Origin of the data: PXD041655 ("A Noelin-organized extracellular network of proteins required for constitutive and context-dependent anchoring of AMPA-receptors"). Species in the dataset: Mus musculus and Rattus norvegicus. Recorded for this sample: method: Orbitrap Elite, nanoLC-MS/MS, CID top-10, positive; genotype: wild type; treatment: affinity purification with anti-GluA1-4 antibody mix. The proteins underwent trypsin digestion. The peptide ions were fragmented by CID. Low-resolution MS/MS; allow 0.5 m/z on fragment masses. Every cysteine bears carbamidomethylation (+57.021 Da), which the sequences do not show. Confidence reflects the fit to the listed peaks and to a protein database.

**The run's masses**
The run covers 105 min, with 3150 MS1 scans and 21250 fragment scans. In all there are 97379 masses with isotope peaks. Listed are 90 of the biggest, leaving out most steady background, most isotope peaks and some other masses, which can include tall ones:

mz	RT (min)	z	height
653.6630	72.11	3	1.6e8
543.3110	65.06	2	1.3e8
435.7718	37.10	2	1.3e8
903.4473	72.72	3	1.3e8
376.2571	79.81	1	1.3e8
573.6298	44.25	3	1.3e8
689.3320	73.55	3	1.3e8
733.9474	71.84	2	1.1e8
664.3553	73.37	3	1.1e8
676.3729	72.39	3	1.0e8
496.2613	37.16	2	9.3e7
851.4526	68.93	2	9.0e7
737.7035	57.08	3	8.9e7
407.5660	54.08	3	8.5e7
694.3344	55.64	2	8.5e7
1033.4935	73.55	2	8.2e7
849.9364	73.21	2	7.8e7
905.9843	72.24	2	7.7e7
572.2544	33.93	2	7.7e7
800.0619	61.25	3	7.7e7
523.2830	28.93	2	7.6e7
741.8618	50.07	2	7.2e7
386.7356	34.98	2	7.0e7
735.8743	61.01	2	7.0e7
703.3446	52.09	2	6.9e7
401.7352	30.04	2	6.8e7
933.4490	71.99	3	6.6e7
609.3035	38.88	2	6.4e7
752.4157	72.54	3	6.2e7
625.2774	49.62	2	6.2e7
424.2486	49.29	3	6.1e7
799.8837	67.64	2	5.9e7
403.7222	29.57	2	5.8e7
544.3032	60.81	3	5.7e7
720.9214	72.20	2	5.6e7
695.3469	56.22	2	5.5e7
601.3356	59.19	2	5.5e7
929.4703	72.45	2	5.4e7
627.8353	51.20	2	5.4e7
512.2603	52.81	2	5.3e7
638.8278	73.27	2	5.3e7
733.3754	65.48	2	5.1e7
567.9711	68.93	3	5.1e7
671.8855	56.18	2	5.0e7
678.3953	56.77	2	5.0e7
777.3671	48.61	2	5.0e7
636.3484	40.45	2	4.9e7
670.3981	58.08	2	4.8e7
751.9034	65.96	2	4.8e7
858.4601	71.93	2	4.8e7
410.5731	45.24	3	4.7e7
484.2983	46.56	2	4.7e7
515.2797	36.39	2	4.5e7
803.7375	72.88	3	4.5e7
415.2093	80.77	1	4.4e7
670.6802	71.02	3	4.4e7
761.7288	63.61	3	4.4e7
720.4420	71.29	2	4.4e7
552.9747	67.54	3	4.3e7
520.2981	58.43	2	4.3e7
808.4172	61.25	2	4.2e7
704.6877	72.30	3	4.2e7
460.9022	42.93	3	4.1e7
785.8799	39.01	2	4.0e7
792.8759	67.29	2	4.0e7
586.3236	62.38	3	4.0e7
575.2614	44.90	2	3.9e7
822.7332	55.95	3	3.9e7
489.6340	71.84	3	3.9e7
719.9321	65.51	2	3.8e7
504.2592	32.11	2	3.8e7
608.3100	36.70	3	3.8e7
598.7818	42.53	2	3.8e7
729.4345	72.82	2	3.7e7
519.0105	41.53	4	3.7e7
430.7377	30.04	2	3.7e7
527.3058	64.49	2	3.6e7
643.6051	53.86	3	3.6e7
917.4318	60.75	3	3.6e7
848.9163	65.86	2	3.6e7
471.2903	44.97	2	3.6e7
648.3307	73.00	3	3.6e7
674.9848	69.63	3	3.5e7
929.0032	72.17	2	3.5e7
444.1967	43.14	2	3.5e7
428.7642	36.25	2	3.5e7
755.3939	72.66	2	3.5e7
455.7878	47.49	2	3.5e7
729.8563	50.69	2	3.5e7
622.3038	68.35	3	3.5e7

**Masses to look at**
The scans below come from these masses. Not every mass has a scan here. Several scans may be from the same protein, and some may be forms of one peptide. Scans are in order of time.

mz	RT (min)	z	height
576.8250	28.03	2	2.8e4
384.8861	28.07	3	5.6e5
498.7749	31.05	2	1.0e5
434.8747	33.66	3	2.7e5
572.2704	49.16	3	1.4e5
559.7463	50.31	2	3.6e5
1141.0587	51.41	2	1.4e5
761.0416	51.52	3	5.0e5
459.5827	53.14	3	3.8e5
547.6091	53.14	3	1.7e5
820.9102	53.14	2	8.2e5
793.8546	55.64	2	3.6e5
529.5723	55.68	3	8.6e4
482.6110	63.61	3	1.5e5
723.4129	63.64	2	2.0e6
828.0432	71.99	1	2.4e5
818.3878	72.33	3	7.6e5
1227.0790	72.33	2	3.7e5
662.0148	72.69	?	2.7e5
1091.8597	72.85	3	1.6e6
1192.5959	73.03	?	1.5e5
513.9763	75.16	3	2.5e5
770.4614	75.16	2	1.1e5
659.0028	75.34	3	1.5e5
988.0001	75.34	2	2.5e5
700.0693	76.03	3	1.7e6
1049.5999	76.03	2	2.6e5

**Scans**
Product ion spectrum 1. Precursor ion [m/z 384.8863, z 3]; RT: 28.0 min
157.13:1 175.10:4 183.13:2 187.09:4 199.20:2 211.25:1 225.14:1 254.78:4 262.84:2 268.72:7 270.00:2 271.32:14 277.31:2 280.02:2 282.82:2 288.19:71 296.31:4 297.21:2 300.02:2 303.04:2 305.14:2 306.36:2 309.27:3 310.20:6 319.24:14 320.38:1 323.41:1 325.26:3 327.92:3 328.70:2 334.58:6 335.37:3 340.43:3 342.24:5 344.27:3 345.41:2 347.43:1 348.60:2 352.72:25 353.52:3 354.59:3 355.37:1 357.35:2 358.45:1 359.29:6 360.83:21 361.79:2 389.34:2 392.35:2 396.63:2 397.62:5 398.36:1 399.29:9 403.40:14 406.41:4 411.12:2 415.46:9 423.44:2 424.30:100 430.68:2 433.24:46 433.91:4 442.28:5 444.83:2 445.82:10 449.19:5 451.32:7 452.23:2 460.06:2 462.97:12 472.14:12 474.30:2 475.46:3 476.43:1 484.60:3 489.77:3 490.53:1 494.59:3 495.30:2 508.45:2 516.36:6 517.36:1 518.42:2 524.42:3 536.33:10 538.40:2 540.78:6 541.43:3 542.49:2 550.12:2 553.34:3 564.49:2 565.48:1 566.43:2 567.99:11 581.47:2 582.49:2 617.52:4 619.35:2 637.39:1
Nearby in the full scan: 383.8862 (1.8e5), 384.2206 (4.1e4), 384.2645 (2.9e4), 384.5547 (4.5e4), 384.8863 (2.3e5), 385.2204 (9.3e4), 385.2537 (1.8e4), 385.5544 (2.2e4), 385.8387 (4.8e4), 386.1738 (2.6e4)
Assigned peaks: 424.30 = b7-H2O++, 288.19 = y2, 433.24 = b7++, 319.24 = b5++, 403.40 = y3, 536.33 = b4, 399.29 = b3, 516.36 = y4, 175.10 = y1, 517.36 = y4 isotope
Possible identities:
#1 RIEHTIDLR (99%)

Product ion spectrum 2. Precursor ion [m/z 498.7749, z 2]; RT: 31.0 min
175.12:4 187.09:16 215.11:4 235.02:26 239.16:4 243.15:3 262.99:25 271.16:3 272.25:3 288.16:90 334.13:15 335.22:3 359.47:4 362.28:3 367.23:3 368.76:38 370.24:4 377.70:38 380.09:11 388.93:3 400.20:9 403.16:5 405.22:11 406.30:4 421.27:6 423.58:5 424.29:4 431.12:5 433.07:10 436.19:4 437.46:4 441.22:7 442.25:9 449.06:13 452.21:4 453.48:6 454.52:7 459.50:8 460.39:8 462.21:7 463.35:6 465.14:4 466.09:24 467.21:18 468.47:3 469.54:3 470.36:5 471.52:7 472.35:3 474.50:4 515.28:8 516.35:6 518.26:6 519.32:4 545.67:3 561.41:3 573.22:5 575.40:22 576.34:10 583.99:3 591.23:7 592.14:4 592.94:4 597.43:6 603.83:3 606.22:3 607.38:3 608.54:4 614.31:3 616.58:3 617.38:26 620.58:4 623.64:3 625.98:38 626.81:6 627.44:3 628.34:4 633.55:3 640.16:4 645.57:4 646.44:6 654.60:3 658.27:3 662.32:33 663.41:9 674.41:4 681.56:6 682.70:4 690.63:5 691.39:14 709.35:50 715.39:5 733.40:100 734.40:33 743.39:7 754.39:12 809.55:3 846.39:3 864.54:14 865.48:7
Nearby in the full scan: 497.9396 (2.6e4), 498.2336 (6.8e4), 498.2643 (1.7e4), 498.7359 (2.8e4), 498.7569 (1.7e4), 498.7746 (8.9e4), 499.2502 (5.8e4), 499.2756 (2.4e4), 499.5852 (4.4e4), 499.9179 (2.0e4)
Relative to scan 1, this peptide measures about 156.10 Da lighter. Shared peaks include that scan's y1, y2 and y3. Shifted by that mass: scan 1's b3 to 243.15 (b2 here), b4 to 380.09 (b3 here).
Assigned peaks: 288.16 = y2, 709.35 = b6, 377.70 = y6++, 617.38 = y5, 691.39 = b6-H2O, 754.39 = y6, 380.09 = b3, 442.25 = y7++, 403.16 = y3, 175.12 = y1, 215.11 = a2, 271.16 = y2-NH3, 243.15 = b2
Possible identities:
#1 IEHTIDLR (99%)

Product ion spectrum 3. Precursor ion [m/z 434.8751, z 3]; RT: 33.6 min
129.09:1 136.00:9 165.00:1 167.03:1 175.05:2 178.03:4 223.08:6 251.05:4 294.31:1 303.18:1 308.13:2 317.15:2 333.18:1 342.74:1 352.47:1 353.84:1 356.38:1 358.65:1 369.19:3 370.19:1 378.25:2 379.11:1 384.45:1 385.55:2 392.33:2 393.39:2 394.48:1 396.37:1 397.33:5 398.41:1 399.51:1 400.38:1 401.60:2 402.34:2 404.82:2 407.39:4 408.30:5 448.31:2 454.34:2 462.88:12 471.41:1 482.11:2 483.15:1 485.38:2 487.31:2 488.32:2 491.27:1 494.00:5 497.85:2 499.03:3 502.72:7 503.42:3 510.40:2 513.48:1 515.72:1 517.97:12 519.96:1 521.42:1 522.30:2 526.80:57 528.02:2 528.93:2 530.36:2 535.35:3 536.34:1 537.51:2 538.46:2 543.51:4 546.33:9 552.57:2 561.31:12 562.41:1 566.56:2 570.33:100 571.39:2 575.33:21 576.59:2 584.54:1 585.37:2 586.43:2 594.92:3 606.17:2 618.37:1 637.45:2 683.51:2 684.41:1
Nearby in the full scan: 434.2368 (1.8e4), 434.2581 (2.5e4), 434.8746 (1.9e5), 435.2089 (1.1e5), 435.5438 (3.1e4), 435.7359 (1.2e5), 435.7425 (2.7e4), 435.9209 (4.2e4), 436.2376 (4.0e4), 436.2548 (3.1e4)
Assigned peaks: 570.33 = y9++, 526.80 = y8++, 462.88 = y7++, 517.97 = y8-H2O++, 561.31 = y9-H2O++, 136.00 = Imm-Y, 223.08 = a2, 397.33 = y6++, 251.05 = b2, 393.39 = y3
Possible identities:
#1 YSQMRDEVFK (99%)

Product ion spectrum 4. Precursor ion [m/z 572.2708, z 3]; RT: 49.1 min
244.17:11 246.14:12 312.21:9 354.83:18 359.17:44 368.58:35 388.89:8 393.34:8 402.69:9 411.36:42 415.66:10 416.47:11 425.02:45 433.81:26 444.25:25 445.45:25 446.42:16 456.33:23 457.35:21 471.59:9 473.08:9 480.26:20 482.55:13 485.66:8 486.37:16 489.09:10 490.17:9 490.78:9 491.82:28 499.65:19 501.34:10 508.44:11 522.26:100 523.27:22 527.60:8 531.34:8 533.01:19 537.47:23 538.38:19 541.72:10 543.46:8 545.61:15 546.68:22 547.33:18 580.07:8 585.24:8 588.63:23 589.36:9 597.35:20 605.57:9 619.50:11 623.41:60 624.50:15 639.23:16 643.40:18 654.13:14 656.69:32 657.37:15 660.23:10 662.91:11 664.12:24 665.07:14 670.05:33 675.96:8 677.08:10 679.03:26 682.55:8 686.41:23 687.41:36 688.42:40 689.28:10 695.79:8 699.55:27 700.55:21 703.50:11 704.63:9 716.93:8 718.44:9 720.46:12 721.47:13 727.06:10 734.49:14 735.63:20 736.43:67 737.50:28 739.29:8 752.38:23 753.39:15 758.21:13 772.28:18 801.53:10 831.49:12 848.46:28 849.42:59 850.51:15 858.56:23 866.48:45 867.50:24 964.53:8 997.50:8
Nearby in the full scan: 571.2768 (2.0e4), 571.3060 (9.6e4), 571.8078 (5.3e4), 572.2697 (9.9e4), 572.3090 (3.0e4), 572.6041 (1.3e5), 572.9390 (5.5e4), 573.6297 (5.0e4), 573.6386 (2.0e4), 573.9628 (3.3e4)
Assigned peaks: 522.26 = y4, 736.43 = b5, 623.41 = y5, 849.42 = b6, 425.02 = b6++ or y7-H2O++, 866.48 = y7, 359.17 = y3, 670.05 = b10-H2O++, 737.50 = b5 isotope, 679.03 = b10++, 433.81 = y7++, 867.50 = y7 isotope, 752.38 = y6, 523.27 = y4 isotope, 597.35 = b9++, 735.63 = b11++, 624.50 = y5 isotope, 850.51 = b6 isotope, 482.55 = b7++, 246.14 = y2
Possible identities:
#1 KTCCWINETYLAR (99%)

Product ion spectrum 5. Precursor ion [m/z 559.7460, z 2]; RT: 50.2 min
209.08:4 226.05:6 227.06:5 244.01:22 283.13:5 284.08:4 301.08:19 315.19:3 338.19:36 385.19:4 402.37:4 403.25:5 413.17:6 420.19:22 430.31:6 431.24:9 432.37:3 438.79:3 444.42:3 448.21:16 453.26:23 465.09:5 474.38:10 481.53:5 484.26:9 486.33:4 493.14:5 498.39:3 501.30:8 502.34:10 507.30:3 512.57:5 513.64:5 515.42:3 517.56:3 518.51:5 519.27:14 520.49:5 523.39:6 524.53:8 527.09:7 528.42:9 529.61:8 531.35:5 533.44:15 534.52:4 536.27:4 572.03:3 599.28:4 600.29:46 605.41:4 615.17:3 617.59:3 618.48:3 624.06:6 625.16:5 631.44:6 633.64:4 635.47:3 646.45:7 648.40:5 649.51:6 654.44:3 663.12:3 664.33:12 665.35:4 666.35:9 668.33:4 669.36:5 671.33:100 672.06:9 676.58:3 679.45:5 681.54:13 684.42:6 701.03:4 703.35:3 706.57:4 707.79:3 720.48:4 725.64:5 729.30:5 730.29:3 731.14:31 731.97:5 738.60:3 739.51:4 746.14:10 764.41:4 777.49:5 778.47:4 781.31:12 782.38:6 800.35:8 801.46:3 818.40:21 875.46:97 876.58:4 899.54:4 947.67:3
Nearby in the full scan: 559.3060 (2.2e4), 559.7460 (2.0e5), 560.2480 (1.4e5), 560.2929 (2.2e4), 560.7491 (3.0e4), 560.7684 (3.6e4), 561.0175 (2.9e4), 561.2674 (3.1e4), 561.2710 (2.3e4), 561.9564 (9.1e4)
Assigned peaks: 671.33 = y5, 875.46 = y7, 600.29 = y4, 338.19 = y2, 453.26 = y3, 244.01 = b2, 420.19 = a4, 818.40 = y6, 301.08 = b3, 448.21 = b4, 519.27 = b5, 781.31 = b7, 502.34 = y8++ or b5-NH3, 666.35 = b6, 431.24 = b4-NH3, 501.30 = b5-H2O, 800.35 = y6-H2O, 226.05 = b2-H2O, 782.38 = b7 isotope, 283.13 = b3-H2O, 876.58 = y7 isotope, 432.37 = b4-NH3 isotope
Possible identities:
#1 DQGFAFDYR (99%)

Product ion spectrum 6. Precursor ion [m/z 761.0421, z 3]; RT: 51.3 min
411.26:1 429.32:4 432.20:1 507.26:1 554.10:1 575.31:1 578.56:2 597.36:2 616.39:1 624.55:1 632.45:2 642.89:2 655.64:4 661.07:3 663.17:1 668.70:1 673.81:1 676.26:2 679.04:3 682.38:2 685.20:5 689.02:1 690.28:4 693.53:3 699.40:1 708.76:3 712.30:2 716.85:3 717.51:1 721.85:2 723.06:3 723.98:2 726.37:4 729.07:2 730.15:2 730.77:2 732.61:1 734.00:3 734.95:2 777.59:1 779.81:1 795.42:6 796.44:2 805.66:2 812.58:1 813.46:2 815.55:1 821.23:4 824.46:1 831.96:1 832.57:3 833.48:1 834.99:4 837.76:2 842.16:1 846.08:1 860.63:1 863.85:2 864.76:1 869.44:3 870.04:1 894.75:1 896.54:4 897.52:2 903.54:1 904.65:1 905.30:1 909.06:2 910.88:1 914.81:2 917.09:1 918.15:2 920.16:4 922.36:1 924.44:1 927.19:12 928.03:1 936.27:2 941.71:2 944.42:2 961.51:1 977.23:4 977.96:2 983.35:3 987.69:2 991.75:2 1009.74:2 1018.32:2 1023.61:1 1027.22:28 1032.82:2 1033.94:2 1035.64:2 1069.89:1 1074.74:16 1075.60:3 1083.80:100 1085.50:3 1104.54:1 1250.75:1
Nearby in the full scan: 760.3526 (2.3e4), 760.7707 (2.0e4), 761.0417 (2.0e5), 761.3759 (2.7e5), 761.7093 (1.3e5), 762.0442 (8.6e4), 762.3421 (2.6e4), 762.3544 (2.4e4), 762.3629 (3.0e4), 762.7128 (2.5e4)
Assigned peaks: 1083.80 = b22++, 1027.22 = b21++, 1074.74 = b22-H2O++, 927.19 = y19++, 429.32 = b4, 896.54 = b9, 834.99 = y17++, 693.53 = y14++, 661.07 = b14++, 832.57 = y8, 897.52 = b9 isotope, 833.48 = y8 isotope
Possible identities:
#1 TLLTPSGPEPGAQAEGTDKSDLP (99%)

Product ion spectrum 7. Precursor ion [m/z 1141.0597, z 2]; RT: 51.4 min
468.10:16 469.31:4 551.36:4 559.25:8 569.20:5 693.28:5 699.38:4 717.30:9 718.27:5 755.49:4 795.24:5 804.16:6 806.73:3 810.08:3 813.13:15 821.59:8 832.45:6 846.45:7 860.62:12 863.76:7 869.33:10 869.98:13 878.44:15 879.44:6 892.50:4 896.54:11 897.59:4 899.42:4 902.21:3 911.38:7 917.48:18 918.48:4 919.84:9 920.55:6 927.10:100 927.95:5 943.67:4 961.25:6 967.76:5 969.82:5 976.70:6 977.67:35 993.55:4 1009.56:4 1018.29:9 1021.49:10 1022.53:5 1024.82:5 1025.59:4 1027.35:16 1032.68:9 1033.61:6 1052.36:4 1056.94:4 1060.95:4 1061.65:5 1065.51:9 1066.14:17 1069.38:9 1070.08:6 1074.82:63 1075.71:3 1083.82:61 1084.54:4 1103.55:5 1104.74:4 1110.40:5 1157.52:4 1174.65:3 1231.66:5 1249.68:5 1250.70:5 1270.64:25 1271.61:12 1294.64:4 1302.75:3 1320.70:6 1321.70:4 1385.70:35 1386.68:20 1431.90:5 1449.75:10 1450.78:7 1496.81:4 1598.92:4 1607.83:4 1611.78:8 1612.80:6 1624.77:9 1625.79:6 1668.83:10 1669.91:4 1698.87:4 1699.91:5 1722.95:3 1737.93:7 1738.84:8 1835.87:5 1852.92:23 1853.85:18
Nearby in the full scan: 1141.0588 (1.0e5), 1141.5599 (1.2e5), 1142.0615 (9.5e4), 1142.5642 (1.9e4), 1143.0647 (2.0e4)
The same neutral mass as scan 6, at another charge and at about the same time. Recurring here: that scan's b9, b22++, y8 and y19++.
Assigned peaks: 927.10 = y19++, 1074.82 = b22-H2O++, 1083.82 = b22++, 977.67 = y20++, 1385.70 = y14, 1270.64 = y13-H2O, 1852.92 = y19, 1386.68 = y14 isotope, 1853.85 = y19 isotope, 878.44 = b9-H2O or y18++, 896.54 = b9, 1668.83 = y17, 1449.75 = b15, 1032.68 = y10 or b11-H2O, 1611.78 = y16, 559.25 = y5, 1737.93 = y18-H2O, 1450.78 = b15 isotope, 1320.70 = b14, 1612.80 = y16 isotope, 832.45 = y8, 1249.68 = b13, 1835.87 = y19-NH3, 1103.55 = b12-H2O, 1669.91 = y17 isotope, 1496.81 = y15-H2O, 1321.70 = b14 isotope, 993.55 = b10, 897.59 = b9 isotope, 1607.83 = b17, 1302.75 = b14-H2O, 1722.95 = b18
Possible identities:
#1 TLLTPSGPEPGAQAEGTDKSDLP (99%)

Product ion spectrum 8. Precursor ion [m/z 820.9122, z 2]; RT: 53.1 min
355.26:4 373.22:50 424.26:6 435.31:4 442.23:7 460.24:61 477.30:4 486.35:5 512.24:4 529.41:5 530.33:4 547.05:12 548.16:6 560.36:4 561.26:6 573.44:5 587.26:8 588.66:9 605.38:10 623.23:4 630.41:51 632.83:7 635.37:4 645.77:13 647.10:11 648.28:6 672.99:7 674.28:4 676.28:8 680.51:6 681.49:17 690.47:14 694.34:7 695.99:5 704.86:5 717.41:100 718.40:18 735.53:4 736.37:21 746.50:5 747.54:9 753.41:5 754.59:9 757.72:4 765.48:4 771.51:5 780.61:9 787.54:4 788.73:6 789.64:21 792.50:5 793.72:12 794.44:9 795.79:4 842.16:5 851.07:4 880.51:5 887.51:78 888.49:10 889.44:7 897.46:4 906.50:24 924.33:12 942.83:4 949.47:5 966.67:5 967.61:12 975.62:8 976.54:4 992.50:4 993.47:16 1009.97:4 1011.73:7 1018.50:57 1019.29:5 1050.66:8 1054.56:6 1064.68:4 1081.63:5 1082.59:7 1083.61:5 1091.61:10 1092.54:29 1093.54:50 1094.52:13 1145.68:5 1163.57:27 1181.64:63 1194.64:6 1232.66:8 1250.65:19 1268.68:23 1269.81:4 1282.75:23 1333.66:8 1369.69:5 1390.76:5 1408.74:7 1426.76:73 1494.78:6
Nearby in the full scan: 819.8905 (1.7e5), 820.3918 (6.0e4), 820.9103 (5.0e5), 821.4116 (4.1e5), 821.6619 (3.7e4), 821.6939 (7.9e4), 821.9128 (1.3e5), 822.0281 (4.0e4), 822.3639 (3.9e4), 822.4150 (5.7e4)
Assigned peaks: 717.41 = y7, 887.51 = y9, 1426.76 = y14, 1181.64 = y11, 460.24 = y4 or b5, 1018.50 = y10, 630.41 = y6, 373.22 = y3, 1163.57 = b12-H2O or y11-H2O, 906.50 = b9-H2O, 1282.75 = y12, 1268.68 = b13, 736.37 = b7-H2O, 1250.65 = b13-H2O, 718.40 = y7 isotope, 993.47 = b10-H2O, 888.49 = y9 isotope, 605.38 = b6-H2O, 1408.74 = y14-H2O, 1494.78 = b15, 573.44 = y5, 1369.69 = y13, 1269.81 = b13 isotope, 355.26 = y3-H2O
Possible identities:
#1 TIGSTYMAVSGLSPEK (99%)

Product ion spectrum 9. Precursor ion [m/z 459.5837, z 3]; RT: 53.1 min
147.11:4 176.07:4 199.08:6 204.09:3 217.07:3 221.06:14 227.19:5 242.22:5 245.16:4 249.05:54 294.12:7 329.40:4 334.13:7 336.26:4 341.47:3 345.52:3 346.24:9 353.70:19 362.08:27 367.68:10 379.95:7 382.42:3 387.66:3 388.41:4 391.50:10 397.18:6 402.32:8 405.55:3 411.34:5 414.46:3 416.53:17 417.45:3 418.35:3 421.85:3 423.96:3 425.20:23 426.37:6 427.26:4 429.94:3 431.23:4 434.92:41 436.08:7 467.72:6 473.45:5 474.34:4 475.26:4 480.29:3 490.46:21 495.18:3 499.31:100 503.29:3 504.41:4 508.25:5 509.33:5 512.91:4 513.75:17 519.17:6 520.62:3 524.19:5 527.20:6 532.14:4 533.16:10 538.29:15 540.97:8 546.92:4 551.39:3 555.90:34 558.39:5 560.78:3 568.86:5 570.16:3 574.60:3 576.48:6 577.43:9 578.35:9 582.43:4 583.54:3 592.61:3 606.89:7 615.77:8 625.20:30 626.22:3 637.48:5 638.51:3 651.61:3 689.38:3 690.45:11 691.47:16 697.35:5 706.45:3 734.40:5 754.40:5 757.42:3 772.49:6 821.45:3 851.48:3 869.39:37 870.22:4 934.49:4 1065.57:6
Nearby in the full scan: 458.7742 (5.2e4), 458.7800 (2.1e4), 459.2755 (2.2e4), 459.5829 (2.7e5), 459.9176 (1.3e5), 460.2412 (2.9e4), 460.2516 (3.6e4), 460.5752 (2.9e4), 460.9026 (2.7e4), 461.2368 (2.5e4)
Assigned peaks: 499.31 = y8++, 249.05 = b2-H2O, 434.92 = y7++, 869.39 = y7, 555.90 = y9++, 625.20 = y5, 362.08 = b3-H2O or b9+++, 425.20 = y3, 416.53 = y10+++, 538.29 = y4, 533.16 = b9-H2O++, 367.68 = b6-H2O++, 772.49 = y6, 426.37 = y3 isotope, 508.25 = b4, 870.22 = y7 isotope, 147.11 = y1, 626.22 = y5 isotope
Possible identities:
#1 EHIKPFSLMFK (99%)

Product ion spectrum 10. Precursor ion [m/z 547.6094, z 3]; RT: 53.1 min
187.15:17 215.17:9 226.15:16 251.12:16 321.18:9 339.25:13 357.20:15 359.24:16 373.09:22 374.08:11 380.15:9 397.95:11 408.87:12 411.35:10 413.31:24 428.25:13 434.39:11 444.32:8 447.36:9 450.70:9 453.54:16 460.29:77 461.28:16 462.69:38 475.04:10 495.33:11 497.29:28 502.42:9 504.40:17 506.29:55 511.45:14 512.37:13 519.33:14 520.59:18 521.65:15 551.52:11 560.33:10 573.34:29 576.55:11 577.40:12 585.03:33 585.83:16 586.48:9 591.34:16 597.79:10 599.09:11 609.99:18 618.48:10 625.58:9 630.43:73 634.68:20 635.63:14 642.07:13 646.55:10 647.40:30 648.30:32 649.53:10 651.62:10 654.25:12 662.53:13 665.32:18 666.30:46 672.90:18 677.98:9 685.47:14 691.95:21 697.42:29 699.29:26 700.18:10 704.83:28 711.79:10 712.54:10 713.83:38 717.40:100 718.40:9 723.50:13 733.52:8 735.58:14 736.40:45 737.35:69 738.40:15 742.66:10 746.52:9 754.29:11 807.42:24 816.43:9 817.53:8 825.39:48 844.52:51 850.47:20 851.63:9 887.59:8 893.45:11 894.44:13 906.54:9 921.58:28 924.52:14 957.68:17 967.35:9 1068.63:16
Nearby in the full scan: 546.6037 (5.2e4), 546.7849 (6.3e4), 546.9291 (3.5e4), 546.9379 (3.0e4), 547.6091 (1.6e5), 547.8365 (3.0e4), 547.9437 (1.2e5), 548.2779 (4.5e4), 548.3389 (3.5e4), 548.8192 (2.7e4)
Same neutral mass as scan 8, in a different charge state and at about the same time. The peaks in common include that scan's y5, y6, y7 and y9.
Assigned peaks: 717.40 = y7, 460.29 = y4 or b5, 630.43 = y6, 506.29 = b10++, 825.39 = b8, 736.40 = b7-H2O, 713.83 = y14++, 462.69 = b9++, 573.34 = y5, 413.31 = b8++, 187.15 = a2 or y3++, 359.24 = b4, 591.34 = y11++ or b12++, 924.52 = b9, 685.47 = y13++, 642.07 = y12++, 408.87 = y8++, 754.29 = b7, 816.43 = y8, 215.17 = b2, 718.40 = y7 isotope, 887.59 = y9, 444.32 = y9++
Possible identities:
#1 TIGSTYMAVSGLSPEK (99%)

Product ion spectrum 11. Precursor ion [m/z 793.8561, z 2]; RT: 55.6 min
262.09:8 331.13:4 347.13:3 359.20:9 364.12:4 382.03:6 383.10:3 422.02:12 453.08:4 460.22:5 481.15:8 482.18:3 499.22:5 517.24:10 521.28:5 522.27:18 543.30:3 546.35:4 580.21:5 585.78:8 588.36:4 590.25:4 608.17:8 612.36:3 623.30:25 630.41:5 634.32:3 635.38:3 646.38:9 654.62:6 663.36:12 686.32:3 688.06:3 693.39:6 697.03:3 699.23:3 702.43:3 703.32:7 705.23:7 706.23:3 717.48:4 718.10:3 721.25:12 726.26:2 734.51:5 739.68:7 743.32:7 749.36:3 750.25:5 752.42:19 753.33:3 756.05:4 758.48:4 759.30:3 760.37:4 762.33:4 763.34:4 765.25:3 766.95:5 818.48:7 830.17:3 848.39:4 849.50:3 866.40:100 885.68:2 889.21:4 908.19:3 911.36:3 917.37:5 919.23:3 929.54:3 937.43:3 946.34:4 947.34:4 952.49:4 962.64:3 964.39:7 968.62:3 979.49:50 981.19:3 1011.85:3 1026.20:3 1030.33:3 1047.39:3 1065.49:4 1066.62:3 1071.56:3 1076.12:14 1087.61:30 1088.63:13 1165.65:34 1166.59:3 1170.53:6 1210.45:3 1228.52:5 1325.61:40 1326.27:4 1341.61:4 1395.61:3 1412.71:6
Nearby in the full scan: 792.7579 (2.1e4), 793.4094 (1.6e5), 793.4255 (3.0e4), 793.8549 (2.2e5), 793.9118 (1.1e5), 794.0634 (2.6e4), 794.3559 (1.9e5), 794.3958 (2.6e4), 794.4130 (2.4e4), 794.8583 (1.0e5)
Against scan 4, this peptide measures about 128.09 Da lighter. Recurring here: scan 4's y3, y4, y5, y6 and y7. Shifted by that mass: scan 4's b5 to 608.17 (b4 here), b6 to 721.25 (b5 here).
Assigned peaks: 866.40 = y7, 979.49 = y8, 1325.61 = y10, 1165.65 = y9, 623.30 = y5, 752.42 = y6, 522.27 = y4, 663.36 = y10++, 721.25 = b5, 422.02 = b3, 359.20 = y3, 608.17 = b4, 262.09 = b2, 703.32 = b5-H2O, 964.39 = b7, 1412.71 = b11, 580.21 = a4, 1228.52 = b9, 848.39 = y7-H2O, 1341.61 = b10, 946.34 = b7-H2O, 1065.49 = b8, 590.25 = b4-H2O, 1047.39 = b8-H2O, 753.33 = y6 isotope, 1210.45 = b9-H2O, 1166.59 = y9 isotope, 1395.61 = b11-NH3, 1066.62 = b8 isotope
Possible identities:
#1 TCCWINETYLAR (99%)

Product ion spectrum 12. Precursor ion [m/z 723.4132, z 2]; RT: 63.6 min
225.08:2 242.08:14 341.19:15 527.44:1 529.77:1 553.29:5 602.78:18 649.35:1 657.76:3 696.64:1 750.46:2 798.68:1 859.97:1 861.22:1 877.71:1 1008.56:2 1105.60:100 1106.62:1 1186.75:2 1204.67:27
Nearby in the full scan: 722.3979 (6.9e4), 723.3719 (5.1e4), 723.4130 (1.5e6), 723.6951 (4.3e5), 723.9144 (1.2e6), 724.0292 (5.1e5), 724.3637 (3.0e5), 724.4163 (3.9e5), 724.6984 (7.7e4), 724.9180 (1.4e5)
Assigned peaks: 1105.60 = y9, 1204.67 = y10, 602.78 = y10++, 341.19 = b3, 242.08 = b2, 553.29 = y9++, 657.76 = y11-H2O++, 225.08 = b2-NH3, 1106.62 = y9 isotope, 649.35 = y5
Possible identities:
#1 IQVPEETYLILK (99%)

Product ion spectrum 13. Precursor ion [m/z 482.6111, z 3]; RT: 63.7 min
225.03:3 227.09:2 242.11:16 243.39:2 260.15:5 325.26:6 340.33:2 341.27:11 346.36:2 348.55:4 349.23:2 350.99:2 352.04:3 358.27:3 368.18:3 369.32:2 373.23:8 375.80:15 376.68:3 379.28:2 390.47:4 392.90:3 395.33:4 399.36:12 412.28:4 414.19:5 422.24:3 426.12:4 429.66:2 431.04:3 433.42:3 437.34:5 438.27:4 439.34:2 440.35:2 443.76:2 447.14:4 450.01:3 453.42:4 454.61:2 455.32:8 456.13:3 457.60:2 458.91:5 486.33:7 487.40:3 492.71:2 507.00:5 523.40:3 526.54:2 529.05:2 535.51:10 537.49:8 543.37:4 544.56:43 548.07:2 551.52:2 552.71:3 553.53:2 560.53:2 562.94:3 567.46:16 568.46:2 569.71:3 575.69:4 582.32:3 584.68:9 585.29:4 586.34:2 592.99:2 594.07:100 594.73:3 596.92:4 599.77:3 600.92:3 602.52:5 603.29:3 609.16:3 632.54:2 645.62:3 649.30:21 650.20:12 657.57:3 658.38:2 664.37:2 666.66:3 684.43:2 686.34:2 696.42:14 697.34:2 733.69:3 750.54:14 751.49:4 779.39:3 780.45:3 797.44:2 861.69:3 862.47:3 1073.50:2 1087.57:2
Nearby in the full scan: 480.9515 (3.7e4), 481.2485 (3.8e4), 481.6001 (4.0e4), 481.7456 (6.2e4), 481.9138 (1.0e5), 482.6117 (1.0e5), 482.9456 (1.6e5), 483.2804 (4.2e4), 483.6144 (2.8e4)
Same neutral mass as scan 12, in a different charge state and at about the same time. Shared peaks include that scan's b2, b3 and y5.
Assigned peaks: 594.07 = b10++, 544.56 = y9-H2O++, 649.30 = y5, 567.46 = b5, 242.11 = b2, 375.80 = y6++, 750.54 = y6, 696.42 = b6, 399.36 = b7++, 341.27 = b3, 584.68 = b10-H2O++, 373.23 = y3, 537.49 = b9++, 486.33 = y4, 260.15 = y2, 751.49 = y6 isotope, 487.40 = y4 isotope, 797.44 = b7, 697.34 = b6 isotope, 1073.50 = b9, 568.46 = b5 isotope
Possible identities:
#1 IQVPEETYLILK (99%)

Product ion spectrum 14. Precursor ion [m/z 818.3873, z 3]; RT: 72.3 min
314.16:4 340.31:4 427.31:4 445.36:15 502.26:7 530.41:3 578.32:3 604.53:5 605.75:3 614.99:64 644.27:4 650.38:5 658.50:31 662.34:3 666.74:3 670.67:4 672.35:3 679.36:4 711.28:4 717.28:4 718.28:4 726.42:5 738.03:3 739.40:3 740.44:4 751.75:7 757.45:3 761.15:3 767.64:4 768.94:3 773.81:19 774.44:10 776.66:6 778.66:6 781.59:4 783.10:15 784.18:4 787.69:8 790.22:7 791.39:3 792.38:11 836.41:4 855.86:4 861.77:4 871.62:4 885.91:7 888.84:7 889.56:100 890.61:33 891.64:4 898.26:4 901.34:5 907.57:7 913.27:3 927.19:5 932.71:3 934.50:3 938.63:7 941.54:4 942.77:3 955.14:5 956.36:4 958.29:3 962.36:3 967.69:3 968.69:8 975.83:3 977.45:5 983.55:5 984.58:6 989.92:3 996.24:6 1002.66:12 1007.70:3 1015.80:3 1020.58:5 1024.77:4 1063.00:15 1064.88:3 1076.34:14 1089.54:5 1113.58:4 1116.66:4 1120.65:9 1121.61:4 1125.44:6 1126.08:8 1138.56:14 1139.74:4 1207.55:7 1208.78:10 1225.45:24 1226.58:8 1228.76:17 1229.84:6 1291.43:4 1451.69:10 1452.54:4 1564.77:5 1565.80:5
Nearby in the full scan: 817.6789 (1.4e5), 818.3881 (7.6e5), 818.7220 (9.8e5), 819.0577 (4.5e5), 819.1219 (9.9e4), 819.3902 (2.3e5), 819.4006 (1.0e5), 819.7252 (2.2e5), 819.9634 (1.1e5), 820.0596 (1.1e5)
Assigned peaks: 889.56 = y8, 614.99 = y11++, 890.61 = y8 isotope, 658.50 = y12++, 1225.45 = b12, 773.81 = b15-H2O++, 1228.76 = y11, 445.36 = y8++, 783.10 = b15++, 1063.00 = y19++, 1076.34 = b20++, 1138.56 = b11, 1002.66 = y9, 792.38 = y7, 1451.69 = b14, 1226.58 = b12 isotope, 1207.55 = b12-H2O, 938.63 = y17++, 984.58 = y9-H2O, 1229.84 = y11 isotope, 1564.77 = b15, 726.42 = b14++, 1565.80 = b15 isotope, 1139.74 = b11 isotope, 1452.54 = b14 isotope, 679.36 = b7, 530.41 = y5, 578.32 = b6, 934.50 = b10-H2O
Possible identities:
#1 NSGATFTEGSWSPELPFDNIVGK (99%)

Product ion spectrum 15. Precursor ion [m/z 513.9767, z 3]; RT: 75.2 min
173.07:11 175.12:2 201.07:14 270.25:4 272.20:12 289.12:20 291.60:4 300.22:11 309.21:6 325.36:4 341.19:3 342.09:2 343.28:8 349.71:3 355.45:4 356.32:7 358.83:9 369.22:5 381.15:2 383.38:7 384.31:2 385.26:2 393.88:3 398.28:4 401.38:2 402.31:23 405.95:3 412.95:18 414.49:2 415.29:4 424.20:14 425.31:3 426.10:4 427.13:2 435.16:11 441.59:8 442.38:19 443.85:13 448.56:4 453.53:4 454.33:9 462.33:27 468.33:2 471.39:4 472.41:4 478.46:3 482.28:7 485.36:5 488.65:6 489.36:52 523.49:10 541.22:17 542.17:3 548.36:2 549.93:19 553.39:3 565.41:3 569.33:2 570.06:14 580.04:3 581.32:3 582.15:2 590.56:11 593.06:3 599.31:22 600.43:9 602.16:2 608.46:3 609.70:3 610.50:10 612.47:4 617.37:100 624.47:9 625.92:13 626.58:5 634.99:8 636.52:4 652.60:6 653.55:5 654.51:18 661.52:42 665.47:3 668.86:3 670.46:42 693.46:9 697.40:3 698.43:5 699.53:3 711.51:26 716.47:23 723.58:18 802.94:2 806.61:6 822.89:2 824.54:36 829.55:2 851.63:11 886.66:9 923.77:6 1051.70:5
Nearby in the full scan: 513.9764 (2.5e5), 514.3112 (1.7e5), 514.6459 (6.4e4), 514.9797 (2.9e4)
Assigned peaks: 617.37 = y5, 489.36 = y4, 670.46 = y13++, 661.52 = y13-H2O++, 824.54 = b9, 462.33 = b10++, 711.51 = b8, 402.31 = y3, 716.47 = y6, 599.31 = y11++ or y5-H2O, 289.12 = y2, 442.38 = b5, 549.93 = y10++, 412.95 = b9++, 654.51 = b7, 570.06 = b12++, 201.07 = b2, 443.85 = y8++, 272.20 = b3, 590.56 = y11-H2O++, 693.46 = b8-H2O, 886.66 = y8, 358.83 = y6++, 343.28 = b4, 634.99 = y12++, 806.61 = b9-H2O, 923.77 = b10, 698.43 = y6-H2O, 1051.70 = b11, 415.29 = y7++, 699.53 = y6-H2O isotope, 385.26 = y3-NH3, 175.12 = y1, 829.55 = y7
Possible identities:
#1 SLAAVVLGLVQSLNR (99%)

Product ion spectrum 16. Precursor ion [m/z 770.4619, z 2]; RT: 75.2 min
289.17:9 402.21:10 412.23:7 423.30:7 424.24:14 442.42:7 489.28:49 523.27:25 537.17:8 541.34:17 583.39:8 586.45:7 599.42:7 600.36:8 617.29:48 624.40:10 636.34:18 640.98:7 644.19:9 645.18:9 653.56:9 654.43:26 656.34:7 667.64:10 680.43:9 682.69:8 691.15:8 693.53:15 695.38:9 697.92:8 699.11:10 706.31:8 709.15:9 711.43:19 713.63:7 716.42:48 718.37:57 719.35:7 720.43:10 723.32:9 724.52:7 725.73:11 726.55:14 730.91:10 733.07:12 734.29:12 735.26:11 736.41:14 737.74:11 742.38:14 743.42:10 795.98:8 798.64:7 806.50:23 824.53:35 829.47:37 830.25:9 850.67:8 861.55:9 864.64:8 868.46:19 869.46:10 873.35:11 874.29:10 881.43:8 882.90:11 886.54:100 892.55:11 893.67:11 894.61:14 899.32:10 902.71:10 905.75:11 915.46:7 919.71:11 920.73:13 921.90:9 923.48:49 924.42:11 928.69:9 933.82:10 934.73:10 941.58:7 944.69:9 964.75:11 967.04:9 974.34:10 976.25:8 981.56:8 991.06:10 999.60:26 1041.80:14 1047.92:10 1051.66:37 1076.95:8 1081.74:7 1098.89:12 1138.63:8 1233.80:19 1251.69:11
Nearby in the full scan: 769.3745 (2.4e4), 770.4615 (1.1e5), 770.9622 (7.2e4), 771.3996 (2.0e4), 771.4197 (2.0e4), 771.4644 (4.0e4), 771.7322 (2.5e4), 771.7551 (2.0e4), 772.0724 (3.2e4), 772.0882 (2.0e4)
The same neutral mass as scan 15, at another charge and at about the same time. Recurring here: scan 15's b11, y2, y3, y4, y5, y6, y7 and y8.
Assigned peaks: 886.54 = y8, 923.48 = b10, 489.28 = y4, 617.29 = y5, 716.42 = y6, 1051.66 = b11, 829.47 = y7, 824.53 = b9, 654.43 = b7, 999.60 = y9, 523.27 = b6-H2O, 806.50 = b9-H2O, 711.43 = b8, 1233.80 = b13-H2O, 868.46 = y8-H2O, 636.34 = b7-H2O, 541.34 = b6, 693.53 = b8-H2O, 424.24 = b5-H2O, 1251.69 = b13, 924.42 = b10 isotope, 402.21 = y3, 289.17 = y2, 981.56 = y9-H2O, 1138.63 = b12, 1081.74 = y10-NH3, 442.42 = b5
Possible identities:
#1 SLAAVVLGLVQSLNR (99%)

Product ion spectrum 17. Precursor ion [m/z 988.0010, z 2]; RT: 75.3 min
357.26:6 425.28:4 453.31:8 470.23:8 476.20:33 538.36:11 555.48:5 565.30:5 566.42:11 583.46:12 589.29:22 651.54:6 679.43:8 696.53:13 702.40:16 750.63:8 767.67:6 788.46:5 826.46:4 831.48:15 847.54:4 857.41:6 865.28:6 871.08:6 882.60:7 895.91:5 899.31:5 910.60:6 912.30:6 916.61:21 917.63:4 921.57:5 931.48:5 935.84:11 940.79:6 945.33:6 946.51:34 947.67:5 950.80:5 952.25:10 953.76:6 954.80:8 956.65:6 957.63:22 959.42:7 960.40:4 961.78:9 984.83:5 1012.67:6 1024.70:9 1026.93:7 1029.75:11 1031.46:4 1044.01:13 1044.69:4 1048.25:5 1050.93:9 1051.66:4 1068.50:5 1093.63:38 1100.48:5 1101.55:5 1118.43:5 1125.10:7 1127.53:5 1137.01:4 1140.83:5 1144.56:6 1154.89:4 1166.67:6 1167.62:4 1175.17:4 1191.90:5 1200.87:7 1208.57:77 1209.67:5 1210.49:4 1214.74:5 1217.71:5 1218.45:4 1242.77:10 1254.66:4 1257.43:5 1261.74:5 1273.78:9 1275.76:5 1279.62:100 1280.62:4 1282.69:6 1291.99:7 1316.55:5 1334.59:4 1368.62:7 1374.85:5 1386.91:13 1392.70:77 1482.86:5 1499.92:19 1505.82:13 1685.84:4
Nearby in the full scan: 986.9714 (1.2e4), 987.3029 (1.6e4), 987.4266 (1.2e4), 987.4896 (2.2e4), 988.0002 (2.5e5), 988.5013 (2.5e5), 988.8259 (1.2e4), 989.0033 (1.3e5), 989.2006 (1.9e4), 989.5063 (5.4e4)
Assigned peaks: 1279.62 = y11, 1208.57 = y10, 1392.70 = y12, 1093.63 = y9, 946.51 = y8, 476.20 = y4, 589.29 = y5, 1499.92 = b13, 702.40 = y6, 831.48 = y7, 1386.91 = b12, 696.53 = b6, 1505.82 = y13, 583.46 = b5, 1029.75 = b9, 566.42 = b5-NH3, 538.36 = y9-H2O++, 1273.78 = b11, 679.43 = b6-NH3, 453.31 = b4-NH3, 470.23 = b4, 882.60 = b8, 1144.56 = b10, 1012.67 = b9-NH3, 767.67 = b7, 1209.67 = y10 isotope, 1127.53 = b10-NH3, 931.48 = y16++, 1482.86 = b13-NH3, 947.67 = y8 isotope, 555.48 = a5, 1685.84 = b15, 1280.62 = y11 isotope
Possible identities:
#1 LLNEIIADFDELLGEDR (99%)

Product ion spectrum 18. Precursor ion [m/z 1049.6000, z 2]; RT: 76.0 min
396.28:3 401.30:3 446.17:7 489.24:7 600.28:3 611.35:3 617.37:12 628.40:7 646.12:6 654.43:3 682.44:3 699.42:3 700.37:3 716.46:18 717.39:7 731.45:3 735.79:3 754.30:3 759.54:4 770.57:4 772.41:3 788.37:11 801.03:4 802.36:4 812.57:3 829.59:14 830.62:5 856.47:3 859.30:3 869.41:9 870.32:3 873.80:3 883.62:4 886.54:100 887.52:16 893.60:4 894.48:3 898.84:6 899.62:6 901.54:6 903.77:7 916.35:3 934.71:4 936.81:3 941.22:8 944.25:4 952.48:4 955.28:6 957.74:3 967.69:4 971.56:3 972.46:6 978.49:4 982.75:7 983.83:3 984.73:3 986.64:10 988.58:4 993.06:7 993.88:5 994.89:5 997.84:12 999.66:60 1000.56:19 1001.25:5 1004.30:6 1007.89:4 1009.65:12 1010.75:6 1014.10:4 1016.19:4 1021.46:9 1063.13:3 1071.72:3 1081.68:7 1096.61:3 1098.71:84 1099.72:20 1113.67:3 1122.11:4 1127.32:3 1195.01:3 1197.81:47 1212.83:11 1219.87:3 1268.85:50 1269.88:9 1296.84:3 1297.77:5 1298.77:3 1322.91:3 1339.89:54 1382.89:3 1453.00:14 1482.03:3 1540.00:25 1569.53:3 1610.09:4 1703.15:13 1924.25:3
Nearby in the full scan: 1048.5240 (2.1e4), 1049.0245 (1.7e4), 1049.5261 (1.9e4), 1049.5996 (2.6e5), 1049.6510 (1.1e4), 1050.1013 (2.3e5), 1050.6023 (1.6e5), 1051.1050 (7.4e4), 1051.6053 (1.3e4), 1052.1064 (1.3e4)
Compared with scan 16, the neutral mass is about 558.28 Da heavier. The peaks in common include scan 16's y4, y5, y6, y7, y8 and y9. Shifted by that mass: scan 16's b6 to 1099.72 (b11 here), b7 to 1212.83 (b12 here), b9 to 1382.89 (b14 here), b10 to 1482.03 (b15 here), b11 to 1610.09 (b16 here).
Assigned peaks: 886.54 = y8, 1098.71 = y10, 999.66 = y9, 1339.89 = y13, 1268.85 = y12, 1197.81 = y11, 1540.00 = y15, 1099.72 = b11, 716.46 = y6, 887.52 = y8 isotope, 829.59 = y7, 1453.00 = y14, 1703.15 = y16, 617.37 = y5, 1212.83 = b12, 489.24 = y4, 717.39 = y6 isotope, 628.40 = b6-H2O, 901.54 = b9, 1610.09 = b16, 770.57 = y15++, 883.62 = b9-H2O, 759.54 = b7, 1071.72 = a11, 1482.03 = b15, 1382.89 = b14, 1924.25 = b19, 731.45 = a7, 1322.91 = y13-NH3, 396.28 = b4, 699.42 = y6-NH3
Possible identities:
#1 LPGQYSLAAVVLGLVQSLNR (99%)

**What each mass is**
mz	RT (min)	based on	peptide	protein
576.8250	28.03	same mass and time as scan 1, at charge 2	RIEHTIDLR	Adcy8
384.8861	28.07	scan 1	RIEHTIDLR	Adcy8
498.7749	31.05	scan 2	IEHTIDLR	Adcy8
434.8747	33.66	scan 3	YSQMRDEVFK	Adcy8
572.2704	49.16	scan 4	KTCCWINETYLAR	Adcy8
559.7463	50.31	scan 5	DQGFAFDYR	Adcy8
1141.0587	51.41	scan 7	TLLTPSGPEPGAQAEGTDKSDLP	Adcy8
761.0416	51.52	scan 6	TLLTPSGPEPGAQAEGTDKSDLP	Adcy8
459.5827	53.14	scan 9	EHIKPFSLMFK	Adcy8
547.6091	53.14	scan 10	TIGSTYMAVSGLSPEK	Adcy8
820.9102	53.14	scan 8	TIGSTYMAVSGLSPEK	Adcy8
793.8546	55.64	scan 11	TCCWINETYLAR	Adcy8
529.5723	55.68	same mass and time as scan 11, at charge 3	TCCWINETYLAR	Adcy8
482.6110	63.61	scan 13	IQVPEETYLILK	Adcy8
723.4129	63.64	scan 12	IQVPEETYLILK	Adcy8
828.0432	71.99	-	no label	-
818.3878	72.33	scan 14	NSGATFTEGSWSPELPFDNIVGK	Adcy8
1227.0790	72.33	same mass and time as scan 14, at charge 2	NSGATFTEGSWSPELPFDNIVGK	Adcy8
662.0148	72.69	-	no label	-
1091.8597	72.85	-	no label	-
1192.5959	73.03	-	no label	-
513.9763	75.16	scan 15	SLAAVVLGLVQSLNR	Adcy8
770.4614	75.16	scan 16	SLAAVVLGLVQSLNR	Adcy8
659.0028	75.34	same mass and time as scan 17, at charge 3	LLNEIIADFDELLGEDR	Adcy8
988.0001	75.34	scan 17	LLNEIIADFDELLGEDR	Adcy8
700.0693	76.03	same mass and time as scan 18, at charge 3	LPGQYSLAAVVLGLVQSLNR	Adcy8
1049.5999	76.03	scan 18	LPGQYSLAAVVLGLVQSLNR	Adcy8

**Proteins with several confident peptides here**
- Scans 1, 2, 3, 4, 5, 6, 7, 8, 9, 10, 11, 12, 13, 14, 15, 16, 17 and 18: 14 peptides of Adenylate cyclase type 8 (Adcy8, P97490). These scans cover residues 611-633, 668-676, 684-694, 702-711, 771-783, 1008-1024, 1033-1048, 1128-1148, 1184-1203 and 1227-1249 of its 1249 residues.